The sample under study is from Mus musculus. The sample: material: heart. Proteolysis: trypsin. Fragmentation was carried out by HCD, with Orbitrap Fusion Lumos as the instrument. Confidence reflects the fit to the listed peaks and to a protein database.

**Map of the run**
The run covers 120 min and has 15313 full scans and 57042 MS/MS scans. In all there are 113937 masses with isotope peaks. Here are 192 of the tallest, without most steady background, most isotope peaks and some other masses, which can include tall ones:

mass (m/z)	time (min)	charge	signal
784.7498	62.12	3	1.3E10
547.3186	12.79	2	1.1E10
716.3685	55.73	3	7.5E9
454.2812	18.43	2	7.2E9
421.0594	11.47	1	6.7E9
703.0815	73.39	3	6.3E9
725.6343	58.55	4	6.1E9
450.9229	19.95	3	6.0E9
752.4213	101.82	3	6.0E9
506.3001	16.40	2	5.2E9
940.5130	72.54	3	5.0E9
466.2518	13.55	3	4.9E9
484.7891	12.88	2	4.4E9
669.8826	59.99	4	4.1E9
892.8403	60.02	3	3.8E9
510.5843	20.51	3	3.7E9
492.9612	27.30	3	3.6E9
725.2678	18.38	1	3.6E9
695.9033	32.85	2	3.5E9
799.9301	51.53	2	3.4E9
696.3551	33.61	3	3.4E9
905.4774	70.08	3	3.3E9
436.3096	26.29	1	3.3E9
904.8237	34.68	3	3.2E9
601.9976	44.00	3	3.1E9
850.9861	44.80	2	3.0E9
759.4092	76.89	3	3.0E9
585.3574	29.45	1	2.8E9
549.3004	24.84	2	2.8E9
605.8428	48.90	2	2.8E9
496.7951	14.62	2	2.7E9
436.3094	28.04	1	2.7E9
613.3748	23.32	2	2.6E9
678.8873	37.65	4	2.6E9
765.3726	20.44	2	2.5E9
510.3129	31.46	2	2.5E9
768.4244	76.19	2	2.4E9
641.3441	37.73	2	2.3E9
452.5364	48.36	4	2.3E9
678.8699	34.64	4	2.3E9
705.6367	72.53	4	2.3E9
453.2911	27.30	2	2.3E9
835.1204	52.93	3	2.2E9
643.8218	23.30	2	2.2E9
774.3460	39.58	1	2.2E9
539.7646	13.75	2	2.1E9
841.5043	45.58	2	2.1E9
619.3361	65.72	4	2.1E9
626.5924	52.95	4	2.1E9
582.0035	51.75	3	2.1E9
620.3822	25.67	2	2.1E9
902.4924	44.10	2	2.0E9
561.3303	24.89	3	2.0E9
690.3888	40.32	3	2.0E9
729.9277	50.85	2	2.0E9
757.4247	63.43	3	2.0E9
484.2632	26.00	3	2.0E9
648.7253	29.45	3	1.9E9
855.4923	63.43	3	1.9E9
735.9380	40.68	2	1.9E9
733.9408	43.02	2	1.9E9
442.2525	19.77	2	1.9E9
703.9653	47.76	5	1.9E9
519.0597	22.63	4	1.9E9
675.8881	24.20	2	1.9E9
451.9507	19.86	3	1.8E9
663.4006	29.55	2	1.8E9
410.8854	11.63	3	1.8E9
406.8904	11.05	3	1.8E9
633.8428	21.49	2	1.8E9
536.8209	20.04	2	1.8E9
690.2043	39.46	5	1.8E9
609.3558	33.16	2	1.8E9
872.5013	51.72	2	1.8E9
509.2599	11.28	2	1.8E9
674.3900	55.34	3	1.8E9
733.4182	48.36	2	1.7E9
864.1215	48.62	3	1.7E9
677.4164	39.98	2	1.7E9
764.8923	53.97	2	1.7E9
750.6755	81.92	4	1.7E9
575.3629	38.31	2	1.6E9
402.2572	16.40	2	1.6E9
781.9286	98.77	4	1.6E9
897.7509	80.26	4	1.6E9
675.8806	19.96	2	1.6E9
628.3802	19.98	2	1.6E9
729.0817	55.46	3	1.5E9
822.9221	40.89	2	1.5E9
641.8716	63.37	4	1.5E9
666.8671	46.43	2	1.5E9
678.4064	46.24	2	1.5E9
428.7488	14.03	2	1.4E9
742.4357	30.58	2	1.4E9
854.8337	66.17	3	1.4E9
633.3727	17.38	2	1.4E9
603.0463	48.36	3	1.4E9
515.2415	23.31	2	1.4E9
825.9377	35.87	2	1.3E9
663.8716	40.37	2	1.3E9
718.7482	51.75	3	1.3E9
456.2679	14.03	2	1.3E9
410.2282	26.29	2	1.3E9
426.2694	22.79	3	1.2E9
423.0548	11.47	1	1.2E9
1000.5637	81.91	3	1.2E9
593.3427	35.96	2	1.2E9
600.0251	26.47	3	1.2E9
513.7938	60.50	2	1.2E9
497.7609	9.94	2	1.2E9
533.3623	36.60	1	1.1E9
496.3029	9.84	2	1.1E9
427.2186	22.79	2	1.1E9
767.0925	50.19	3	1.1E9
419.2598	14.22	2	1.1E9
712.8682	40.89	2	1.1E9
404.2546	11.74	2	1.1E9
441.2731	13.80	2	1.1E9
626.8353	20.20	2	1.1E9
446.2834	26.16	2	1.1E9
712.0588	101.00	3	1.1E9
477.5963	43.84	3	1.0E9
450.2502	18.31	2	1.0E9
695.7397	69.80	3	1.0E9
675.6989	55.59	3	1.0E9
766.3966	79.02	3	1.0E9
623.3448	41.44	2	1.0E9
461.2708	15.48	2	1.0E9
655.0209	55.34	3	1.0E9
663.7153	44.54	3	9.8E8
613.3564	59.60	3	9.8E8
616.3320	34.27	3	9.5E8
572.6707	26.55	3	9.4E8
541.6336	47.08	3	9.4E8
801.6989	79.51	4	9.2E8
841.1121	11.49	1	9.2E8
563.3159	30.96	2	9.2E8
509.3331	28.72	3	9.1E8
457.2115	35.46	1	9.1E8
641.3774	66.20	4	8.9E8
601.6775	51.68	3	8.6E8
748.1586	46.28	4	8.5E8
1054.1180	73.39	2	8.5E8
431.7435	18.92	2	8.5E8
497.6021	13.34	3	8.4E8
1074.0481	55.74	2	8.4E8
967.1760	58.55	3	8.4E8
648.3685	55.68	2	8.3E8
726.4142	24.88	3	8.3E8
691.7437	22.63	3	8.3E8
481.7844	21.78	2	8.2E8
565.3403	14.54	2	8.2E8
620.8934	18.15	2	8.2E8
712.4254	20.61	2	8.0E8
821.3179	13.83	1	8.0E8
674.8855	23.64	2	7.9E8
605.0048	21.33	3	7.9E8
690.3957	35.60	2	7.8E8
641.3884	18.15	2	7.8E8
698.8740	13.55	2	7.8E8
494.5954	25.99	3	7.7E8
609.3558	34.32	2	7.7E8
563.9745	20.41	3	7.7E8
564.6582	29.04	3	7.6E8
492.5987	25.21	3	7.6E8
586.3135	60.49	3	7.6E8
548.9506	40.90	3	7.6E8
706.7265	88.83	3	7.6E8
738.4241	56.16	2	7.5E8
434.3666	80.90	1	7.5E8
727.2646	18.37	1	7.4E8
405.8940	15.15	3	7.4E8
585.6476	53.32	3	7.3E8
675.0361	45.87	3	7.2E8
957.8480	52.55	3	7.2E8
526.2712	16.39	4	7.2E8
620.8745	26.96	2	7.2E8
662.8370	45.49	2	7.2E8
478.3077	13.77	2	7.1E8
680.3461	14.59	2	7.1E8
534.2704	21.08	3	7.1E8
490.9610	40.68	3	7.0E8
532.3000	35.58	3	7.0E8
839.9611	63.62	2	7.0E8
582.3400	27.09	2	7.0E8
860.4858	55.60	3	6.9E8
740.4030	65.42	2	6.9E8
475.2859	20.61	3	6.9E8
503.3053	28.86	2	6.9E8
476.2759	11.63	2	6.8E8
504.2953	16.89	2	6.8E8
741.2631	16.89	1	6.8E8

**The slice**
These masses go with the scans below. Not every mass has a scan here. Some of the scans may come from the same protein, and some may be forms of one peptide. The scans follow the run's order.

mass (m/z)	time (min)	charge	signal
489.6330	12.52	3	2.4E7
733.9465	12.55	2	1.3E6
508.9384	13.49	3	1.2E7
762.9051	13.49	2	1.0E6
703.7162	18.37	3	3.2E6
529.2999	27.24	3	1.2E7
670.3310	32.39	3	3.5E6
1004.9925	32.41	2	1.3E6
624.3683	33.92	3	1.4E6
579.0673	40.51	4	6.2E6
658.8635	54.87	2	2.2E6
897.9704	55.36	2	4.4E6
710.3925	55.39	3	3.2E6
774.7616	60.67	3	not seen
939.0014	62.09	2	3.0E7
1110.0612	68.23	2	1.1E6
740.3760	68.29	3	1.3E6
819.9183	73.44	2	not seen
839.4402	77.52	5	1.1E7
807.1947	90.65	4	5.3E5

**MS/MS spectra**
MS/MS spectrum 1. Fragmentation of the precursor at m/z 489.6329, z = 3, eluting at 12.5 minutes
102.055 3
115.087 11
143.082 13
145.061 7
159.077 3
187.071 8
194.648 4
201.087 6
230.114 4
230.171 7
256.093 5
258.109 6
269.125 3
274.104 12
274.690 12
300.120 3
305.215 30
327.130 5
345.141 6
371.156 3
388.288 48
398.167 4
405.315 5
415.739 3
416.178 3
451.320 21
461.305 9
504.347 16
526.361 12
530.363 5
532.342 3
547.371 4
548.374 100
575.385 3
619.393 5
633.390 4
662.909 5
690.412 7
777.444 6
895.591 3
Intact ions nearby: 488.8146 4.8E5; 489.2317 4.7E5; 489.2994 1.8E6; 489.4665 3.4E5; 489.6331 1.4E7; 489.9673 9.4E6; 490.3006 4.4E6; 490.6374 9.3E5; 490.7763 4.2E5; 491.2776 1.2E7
Interpreted peaks: 451.320 = y1, 548.374 = y2, 274.690 = y2++, 526.361 = y4++, 619.393 = y6++, 662.909 = y7++, 143.082 = b2, 230.114 = b3, 416.178 = b5, 530.363 = y2-H2O, 269.125 = b4-H2O, 398.167 = b5-H2O, 115.087 = a2, 145.061 = internal-SG, 159.077 = internal-AS, 187.071 = internal-GE, 201.087 = internal-EA, 256.093 = internal-SGE-H2O, 258.109 = internal-GEA, 274.104 = internal-SGE, 345.141 = internal-ASGE, 504.347 = internal-AK[TMTpro], 633.390 = internal-EAK[TMTpro], 690.412 = internal-GEAK[TMTpro], 102.055 = E immonium, 305.215 = tag ion
Candidates, best first:
  AASGEAK[TMTpro]PK[TMTpro]: 99%

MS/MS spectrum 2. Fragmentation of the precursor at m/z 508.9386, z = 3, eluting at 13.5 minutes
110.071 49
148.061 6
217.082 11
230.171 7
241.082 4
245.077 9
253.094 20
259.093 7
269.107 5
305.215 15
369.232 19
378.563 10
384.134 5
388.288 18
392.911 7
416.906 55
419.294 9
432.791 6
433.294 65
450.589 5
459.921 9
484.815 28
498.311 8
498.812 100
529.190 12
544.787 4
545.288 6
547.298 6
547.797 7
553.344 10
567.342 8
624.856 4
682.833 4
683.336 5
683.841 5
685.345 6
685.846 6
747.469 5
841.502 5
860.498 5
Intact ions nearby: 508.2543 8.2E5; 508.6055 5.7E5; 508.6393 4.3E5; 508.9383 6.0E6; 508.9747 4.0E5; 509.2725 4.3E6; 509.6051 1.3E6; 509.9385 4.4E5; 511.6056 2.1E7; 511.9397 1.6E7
Interpreted peaks: 148.061 = y1, 529.190 = y4, 433.294 = b2++, 498.812 = b3++, 567.342 = b4++, 624.856 = b5++, 259.093 = y2-H2O, 217.082 = internal-DE-CO, 245.077 = internal-DE, 253.094 = internal-HD, 269.107 = internal-MH, 384.134 = internal-MHD, 110.071 = H immonium, 305.215 = tag ion
Candidates, best first:
  [TMTpro]-QK[TMTpro]MHDEE: 95%

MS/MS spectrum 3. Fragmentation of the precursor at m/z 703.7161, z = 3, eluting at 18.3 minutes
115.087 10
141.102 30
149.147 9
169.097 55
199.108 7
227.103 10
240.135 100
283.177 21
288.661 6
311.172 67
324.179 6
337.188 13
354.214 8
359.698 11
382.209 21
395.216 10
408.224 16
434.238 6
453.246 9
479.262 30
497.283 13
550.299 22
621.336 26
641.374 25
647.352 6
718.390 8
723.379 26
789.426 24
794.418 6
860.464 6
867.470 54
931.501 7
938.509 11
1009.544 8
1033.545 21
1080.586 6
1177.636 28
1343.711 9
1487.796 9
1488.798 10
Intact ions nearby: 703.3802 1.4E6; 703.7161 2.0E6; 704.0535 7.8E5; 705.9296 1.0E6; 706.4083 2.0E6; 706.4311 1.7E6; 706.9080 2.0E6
Interpreted peaks: none made
Candidates, best first: unassigned

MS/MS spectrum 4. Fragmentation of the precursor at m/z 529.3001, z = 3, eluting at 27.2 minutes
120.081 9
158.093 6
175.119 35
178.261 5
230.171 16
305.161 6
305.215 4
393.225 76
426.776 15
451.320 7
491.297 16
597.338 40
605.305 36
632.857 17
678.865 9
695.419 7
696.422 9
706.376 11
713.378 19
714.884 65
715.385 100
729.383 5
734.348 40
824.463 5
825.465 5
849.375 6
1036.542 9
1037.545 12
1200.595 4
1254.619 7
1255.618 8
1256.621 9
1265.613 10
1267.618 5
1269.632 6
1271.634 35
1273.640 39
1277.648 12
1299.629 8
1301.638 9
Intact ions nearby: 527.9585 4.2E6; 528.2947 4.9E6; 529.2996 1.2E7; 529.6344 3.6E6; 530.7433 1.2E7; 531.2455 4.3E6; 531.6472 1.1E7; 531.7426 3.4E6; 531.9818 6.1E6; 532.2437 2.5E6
Interpreted peaks: 175.119 = y1, 393.225 = y3, 605.305 = y5, 734.348 = y6, 849.375 = y7, 426.776 = b2++, 491.297 = b3++, 597.338 = b5++, 632.857 = b6++, 158.093 = y1-NH3, 305.161 = y2-NH3, 120.081 = F immonium, 305.215 = tag ion
Candidates, best first:
  [TMTpro]-K[TMTpro]DEPDAFR: 99%

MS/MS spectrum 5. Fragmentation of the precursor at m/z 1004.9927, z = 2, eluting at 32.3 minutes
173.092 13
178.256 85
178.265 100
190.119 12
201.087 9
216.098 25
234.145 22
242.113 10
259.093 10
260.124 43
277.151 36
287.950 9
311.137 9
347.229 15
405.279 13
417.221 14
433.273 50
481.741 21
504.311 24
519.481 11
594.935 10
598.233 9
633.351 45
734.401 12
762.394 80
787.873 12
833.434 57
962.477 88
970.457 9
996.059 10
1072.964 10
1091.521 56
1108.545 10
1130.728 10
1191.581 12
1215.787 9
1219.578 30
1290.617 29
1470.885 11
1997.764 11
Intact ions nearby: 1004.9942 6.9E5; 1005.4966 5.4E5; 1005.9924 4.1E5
Interpreted peaks: 433.273 = b1, 504.311 = b2, 633.351 = b3, 762.394 = b4, 833.434 = b5, 962.477 = b6, 1091.521 = b7, 1219.578 = b8, 1290.617 = b9, 405.279 = a1, 734.401 = a4, 1191.581 = a8, 173.092 = internal-AE-CO, 201.087 = internal-AE, 216.098 = internal-NT, 259.093 = internal-EE
Candidates, best first:
  [TMTpro]-QAEEAEEQANTQ[Deamidated]LSR: 60%
  [TMTpro]-QAEEAEEQAN[Deamidated]TQLSR: 25%

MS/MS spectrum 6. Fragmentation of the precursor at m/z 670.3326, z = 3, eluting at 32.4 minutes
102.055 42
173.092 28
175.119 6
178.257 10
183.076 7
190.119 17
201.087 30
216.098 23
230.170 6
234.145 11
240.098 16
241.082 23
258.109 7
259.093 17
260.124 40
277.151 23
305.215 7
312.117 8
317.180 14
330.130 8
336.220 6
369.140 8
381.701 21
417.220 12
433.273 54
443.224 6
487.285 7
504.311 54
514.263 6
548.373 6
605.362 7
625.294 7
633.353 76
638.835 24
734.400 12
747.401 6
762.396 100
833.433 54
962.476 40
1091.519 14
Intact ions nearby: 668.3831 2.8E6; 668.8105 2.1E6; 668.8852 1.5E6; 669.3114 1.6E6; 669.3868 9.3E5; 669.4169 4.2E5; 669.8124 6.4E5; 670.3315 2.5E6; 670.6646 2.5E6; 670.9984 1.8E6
Interpreted peaks: 175.119 = y1, 433.273 = b1, 504.311 = b2, 633.353 = b3, 762.396 = b4, 833.433 = b5, 962.476 = b6, 1091.519 = b7, 487.285 = b2-NH3, 605.362 = a3, 734.400 = a4, 173.092 = internal-AE-CO, 183.076 = internal-AE-H2O, 201.087 = internal-AE, 240.098 = internal-EQ-H2O, 241.082 = internal-EE-H2O, 258.109 = internal-EQ, 259.093 = internal-EE, 312.117 = internal-AEE-H2O, 330.130 = internal-AEE, 102.055 = E immonium, 305.215 = tag ion
Candidates, best first:
  [TMTpro]-QAEEAEEQAN[Deamidated]TQLSR: 45%
  [TMTpro]-QAEEAEEQANTQ[Deamidated]LSR: 20%
  [TMTpro]-QAEEAEEQANTQLSR via the M+1 peak: 15%
  [TMTpro]-QAEEAEEQ[Deamidated]ANTQLSR: 10%

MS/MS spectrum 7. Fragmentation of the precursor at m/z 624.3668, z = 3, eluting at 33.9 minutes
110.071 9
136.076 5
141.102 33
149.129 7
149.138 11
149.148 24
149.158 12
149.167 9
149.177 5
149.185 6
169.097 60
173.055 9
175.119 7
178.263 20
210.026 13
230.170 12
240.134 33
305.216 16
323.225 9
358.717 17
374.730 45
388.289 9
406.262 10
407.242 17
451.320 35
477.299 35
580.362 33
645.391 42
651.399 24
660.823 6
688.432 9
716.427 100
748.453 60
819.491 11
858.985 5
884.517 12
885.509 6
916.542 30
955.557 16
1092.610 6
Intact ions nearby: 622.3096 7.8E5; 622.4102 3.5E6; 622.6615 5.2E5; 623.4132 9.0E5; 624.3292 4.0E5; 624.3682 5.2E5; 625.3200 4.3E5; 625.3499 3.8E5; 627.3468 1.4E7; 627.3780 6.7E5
Interpreted peaks: 451.320 = y1, 580.362 = y2, 651.399 = y3, 748.453 = y4, 374.730 = y4++, 819.491 = y5, 916.542 = y6, 406.262 = b1, 477.299 = b2, 645.391 = b4, 716.427 = b5, 884.517 = b7, 955.557 = b8, 688.432 = a5, 141.102 = internal-AP-CO, 169.097 = internal-AP, 240.134 = internal-APA, 305.216 = tag ion
Candidates, best first:
  [TMTpro]-TAPAAPAAPAPAEK[TMTpro]: 99%

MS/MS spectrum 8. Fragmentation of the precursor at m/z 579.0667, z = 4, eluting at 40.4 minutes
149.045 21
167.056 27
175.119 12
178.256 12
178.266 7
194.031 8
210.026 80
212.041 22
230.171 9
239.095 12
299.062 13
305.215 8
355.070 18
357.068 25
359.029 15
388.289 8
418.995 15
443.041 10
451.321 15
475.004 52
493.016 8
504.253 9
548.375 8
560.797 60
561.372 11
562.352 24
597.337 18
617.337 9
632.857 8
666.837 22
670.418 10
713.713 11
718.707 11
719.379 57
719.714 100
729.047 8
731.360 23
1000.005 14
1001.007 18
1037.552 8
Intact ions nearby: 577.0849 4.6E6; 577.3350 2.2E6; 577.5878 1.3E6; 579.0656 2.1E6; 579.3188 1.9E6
Relative to scan 4, this peptide measures about 727.36 Da heavier. Recurring here: that scan's b5++, b6++ and y1.
Interpreted peaks: 175.119 = y1, 504.253 = y5, 617.337 = y6, 560.797 = y10++, 666.837 = y12++, 731.360 = y13++, 597.337 = b5++, 632.857 = b6++, 713.713 = b14+++, 305.215 = tag ion
Candidates, best first:
  [TMTpro]-K[TMTpro]DEPDAFRELGTGNR: 99%

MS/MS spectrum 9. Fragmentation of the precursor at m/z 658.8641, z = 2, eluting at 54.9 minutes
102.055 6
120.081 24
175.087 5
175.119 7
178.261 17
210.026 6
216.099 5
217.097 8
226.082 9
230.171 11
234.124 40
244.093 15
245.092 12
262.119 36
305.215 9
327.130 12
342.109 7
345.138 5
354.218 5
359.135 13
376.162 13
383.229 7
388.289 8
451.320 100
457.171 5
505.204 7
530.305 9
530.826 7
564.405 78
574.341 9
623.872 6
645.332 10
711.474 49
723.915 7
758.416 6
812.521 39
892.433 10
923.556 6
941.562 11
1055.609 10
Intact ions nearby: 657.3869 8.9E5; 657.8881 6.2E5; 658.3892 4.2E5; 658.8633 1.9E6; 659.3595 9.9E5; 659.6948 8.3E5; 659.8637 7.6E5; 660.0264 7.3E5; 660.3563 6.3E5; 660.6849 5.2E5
Interpreted peaks: 451.320 = y1, 564.405 = y2, 711.474 = y3, 812.521 = y4, 941.562 = y5, 1055.609 = y6, 262.119 = b2, 376.162 = b3, 505.204 = b4, 923.556 = y5-H2O, 245.092 = b2-NH3, 359.135 = b3-NH3, 234.124 = a2, 216.099 = internal-NE-CO, 226.082 = internal-NE-H2O, 244.093 = internal-NE, 327.130 = internal-NET-H2O, 345.138 = internal-NET, 102.055 = E immonium, 120.081 = F immonium, 305.215 = tag ion
Candidates, best first:
  NFNETFLK[TMTpro]: 99%

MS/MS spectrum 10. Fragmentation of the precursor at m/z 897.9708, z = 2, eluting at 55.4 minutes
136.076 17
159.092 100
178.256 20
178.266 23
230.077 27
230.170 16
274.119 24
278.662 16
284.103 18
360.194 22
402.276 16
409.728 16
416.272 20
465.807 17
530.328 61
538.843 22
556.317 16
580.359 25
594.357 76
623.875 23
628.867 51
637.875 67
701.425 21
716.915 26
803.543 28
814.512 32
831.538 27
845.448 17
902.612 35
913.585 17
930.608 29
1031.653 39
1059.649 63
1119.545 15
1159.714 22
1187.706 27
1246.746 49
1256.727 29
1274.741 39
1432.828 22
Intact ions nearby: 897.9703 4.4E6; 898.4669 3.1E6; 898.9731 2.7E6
Interpreted peaks: 831.538 = b5, 930.608 = b6, 465.807 = b6++, 1059.649 = b7, 530.328 = b7++, 1187.706 = b8, 594.357 = b8++, 1274.741 = b9, 637.875 = b9++, 845.448 = b12++, 701.425 = b4-NH3, 814.512 = b5-NH3, 913.585 = b6-NH3, 1256.727 = b9-H2O, 628.867 = b9-H2O++, 803.543 = a5, 902.612 = a6, 1031.653 = a7, 1159.714 = a8, 1246.746 = a9, 230.077 = internal-ND, 274.119 = internal-SW, 159.092 = W immonium
Candidates, best first:
  [TMTpro]-RVSAIVEQSWNDS: 99%

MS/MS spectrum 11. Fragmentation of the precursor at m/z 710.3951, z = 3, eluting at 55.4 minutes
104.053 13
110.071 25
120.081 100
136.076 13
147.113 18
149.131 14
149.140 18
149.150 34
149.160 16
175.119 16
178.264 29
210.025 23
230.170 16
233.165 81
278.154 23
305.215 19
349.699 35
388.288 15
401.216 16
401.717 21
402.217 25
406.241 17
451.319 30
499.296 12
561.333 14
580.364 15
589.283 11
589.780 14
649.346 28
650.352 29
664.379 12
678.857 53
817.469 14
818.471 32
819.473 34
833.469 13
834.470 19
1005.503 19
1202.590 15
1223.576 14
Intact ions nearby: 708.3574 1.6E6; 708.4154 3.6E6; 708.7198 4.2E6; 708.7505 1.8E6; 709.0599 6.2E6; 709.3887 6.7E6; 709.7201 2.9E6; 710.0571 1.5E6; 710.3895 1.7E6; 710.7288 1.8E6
Interpreted peaks: 175.119 = y1, 664.379 = y6, 1005.503 = y9, 561.333 = b3, 349.699 = b4++, 406.241 = b5++, 110.071 = H immonium, 136.076 = Y immonium, 305.215 = tag ion
Candidates, best first:
  [TMTpro]-QGAHIIVTPEDGIYGVR: 90%

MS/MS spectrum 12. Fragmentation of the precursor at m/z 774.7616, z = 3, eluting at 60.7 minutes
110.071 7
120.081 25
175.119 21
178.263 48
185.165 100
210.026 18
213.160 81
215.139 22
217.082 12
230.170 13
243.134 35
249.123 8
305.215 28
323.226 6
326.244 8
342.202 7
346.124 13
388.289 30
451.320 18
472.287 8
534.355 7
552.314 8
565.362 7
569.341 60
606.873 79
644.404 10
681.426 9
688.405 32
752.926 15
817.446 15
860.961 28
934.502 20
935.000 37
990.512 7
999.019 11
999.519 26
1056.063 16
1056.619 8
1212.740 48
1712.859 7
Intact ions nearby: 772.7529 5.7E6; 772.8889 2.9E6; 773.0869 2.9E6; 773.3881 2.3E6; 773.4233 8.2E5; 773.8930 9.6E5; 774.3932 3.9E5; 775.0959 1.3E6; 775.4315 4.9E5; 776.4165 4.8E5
Interpreted peaks: 175.119 = y1, 472.287 = y4, 569.341 = y5, 1212.740 = y8, 606.873 = y8++, 688.405 = y9++, 752.926 = y10++, 817.446 = y11++, 860.961 = y12++, 934.502 = y13++, 999.019 = y14++, 213.160 = b2, 326.244 = b3, 552.314 = y5-NH3, 990.512 = y14-NH3++, 185.165 = a2, 215.139 = internal-IE-CO, 217.082 = internal-SE, 243.134 = internal-IE, 342.202 = internal-VIE, 346.124 = internal-SEE, 644.404 = internal-PNK[TMTpro], 120.081 = F immonium, 305.215 = tag ion, 935.000 = y13++ M+1, 999.519 = y14++ M+1
Candidates, best first:
  LVIEFSEEYPNK[TMTpro]PPTVR: 99%

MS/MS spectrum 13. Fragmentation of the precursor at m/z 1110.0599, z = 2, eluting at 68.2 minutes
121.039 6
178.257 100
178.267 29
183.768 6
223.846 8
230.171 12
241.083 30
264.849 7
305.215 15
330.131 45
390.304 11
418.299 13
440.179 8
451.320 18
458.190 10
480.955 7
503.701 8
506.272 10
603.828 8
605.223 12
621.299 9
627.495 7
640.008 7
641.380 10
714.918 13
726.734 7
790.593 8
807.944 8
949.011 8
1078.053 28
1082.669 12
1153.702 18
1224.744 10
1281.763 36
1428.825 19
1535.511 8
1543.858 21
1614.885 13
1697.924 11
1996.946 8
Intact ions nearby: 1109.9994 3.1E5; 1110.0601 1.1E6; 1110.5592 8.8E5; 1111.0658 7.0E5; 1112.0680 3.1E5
Interpreted peaks: 451.320 = y1, 1082.669 = y6, 1153.702 = y7, 1224.744 = y8, 1281.763 = y9, 641.380 = y9++, 1428.825 = y10, 714.918 = y10++, 1543.858 = y11, 1614.885 = y12, 807.944 = y12++, 330.131 = b3, 458.190 = b4, 605.223 = b5, 1697.924 = y13-CH4SO, 241.083 = b2-H2O, 440.179 = b4-H2O, 1078.053 = precursor-CH4SO++, 305.215 = tag ion
Candidates, best first:
  [Acetyl]-TDAQM[Oxidation]ADFGAAAQYLRK[TMTpro]: 99%

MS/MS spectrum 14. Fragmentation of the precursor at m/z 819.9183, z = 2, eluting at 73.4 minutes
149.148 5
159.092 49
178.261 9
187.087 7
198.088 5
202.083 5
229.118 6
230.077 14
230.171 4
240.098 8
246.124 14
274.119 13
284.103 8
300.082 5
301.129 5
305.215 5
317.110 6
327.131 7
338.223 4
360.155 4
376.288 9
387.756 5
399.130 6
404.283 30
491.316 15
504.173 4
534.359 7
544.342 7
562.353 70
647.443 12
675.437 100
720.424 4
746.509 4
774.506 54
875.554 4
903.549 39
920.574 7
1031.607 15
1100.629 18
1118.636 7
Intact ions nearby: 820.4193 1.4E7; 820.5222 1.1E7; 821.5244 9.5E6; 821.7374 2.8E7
Against scan 10, the neutral mass is about 156.11 Da lighter. Shifted by that mass: scan 10's b5 to 675.437 (b4 here), b6 to 774.506 (b5 here), b7 to 903.549 (b6 here), b8 to 1031.607 (b7 here), b9 to 1118.636 (b8 here).
Interpreted peaks: 404.283 = b1, 491.316 = b2, 562.353 = b3, 675.437 = b4, 774.506 = b5, 903.549 = b6, 1031.607 = b7, 1118.636 = b8, 317.110 = y3-H2O, 504.173 = y4-NH3, 544.342 = b3-H2O, 1100.629 = b8-H2O, 376.288 = a1, 534.359 = a3, 647.443 = a4, 746.509 = a5, 875.554 = a6, 202.083 = internal-ND-CO, 229.118 = internal-VE, 230.077 = internal-ND, 246.124 = internal-SW-CO, 274.119 = internal-SW, 301.129 = internal-WN, 159.092 = W immonium, 305.215 = tag ion
Candidates, best first:
  [TMTpro]-VSAIVEQSWNDS: 99%

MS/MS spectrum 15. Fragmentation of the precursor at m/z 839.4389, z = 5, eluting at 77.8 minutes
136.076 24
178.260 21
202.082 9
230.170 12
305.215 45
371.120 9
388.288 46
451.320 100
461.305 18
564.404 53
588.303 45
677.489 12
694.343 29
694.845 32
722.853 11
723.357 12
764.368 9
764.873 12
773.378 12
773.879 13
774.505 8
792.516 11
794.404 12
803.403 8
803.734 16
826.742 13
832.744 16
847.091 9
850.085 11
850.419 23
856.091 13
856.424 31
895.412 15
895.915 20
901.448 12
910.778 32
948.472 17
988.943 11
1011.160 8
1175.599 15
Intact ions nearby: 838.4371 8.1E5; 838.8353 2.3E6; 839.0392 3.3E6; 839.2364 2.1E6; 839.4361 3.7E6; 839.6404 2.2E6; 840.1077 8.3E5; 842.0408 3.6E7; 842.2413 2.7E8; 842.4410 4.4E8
Interpreted peaks: 451.320 = y1, 564.404 = y2, 1175.599 = b7, 588.303 = b7++, 694.343 = b9++, 722.853 = b10++, 773.378 = b11++, 764.368 = b11-H2O++, 136.076 = Y immonium, 305.215 = tag ion, 694.845 = b9++ M+1, 723.357 = b10++ M+1, 764.873 = b11-H2O++ M+1, 773.879 = b11++ M+1
Candidates, best first:
  [TMTpro]-QREEQAEPDGTEVADK[TMTpro]AGYLMGLNSAEMLK[TMTpro]: 60%

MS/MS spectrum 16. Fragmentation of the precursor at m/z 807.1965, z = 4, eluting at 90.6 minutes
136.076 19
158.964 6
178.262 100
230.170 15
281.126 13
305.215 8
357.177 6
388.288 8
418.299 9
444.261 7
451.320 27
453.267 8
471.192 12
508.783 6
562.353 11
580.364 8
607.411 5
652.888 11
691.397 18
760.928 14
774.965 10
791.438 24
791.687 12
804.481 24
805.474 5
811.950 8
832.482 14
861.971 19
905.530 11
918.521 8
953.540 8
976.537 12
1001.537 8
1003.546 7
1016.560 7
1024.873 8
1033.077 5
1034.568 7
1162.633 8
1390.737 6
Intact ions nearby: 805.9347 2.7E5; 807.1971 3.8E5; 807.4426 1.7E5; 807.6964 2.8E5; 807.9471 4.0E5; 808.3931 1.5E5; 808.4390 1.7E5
Interpreted peaks: none made
Candidates, best first: no peptide assigned

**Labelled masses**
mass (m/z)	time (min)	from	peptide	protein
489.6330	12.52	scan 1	AASGEAK[TMTpro]PK[TMTpro]	H1-4 (or a close relative)
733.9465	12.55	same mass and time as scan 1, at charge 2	AASGEAK[TMTpro]PK[TMTpro]	H1-4 (or a close relative)
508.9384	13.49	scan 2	[TMTpro]-QK[TMTpro]MHDEE	a variant or close relative of Myh6
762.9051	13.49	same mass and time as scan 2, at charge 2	[TMTpro]-QK[TMTpro]MHDEE	a variant or close relative of Myh6
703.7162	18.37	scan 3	no label	-
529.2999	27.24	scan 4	[TMTpro]-K[TMTpro]DEPDAFR	P4ha1
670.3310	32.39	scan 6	[TMTpro]-QAEEAEEQAN[Deamidated]TQLSR (uncertain)	a variant or close relative of Myh6
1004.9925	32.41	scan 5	[TMTpro]-QAEEAEEQANTQ[Deamidated]LSR (uncertain)	a variant or close relative of Myh6
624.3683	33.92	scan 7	[TMTpro]-TAPAAPAAPAPAEK[TMTpro]	H1-4
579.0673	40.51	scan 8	[TMTpro]-K[TMTpro]DEPDAFRELGTGNR	P4ha1
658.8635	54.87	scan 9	NFNETFLK[TMTpro]	Naa15
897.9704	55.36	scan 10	[TMTpro]-RVSAIVEQSWNDS	Ube2b
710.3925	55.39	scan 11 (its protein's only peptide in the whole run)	[TMTpro]-QGAHIIVTPEDGIYGVR	Vnn1 (rests on one peptide)
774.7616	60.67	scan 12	LVIEFSEEYPNK[TMTpro]PPTVR	Ube2b
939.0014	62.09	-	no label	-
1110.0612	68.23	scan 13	[Acetyl]-TDAQM[Oxidation]ADFGAAAQYLRK[TMTpro]	Myh6
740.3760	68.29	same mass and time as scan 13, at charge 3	[Acetyl]-TDAQM[Oxidation]ADFGAAAQYLRK[TMTpro]	Myh6
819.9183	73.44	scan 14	[TMTpro]-VSAIVEQSWNDS	Ube2b
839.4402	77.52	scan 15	[TMTpro]-QREEQAEPDGTEVADK[TMTpro]AGYLMGLNSAEMLK[TMTpro] (uncertain)	a variant or close relative of Myh6, if the peptide is right
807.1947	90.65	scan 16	no label	-

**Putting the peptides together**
- Scans 1 and 7: 2 peptides of Histone H1.4 (H1-4, P43274). These scans cover residues 4-17 and 111-119 of its 219 residues. 1 of the peptides could also come from a close relative.
- Scans 2, 5, 6 and 13: 3 peptides of Myosin-6 (Myh6, Q02566) or of its close relatives. Scan 15 may belong here too.
- Scans 4 and 8: 2 peptides of Prolyl 4-hydroxylase subunit alpha-1 (P4ha1, Q60715). These scans cover residues 435-449 of its 534 residues.
- Scans 10, 12 and 14: 3 peptides of Ubiquitin-conjugating enzyme E2 B (Ube2b, P63147). These scans cover residues 55-71 and 140-152 of its 152 residues.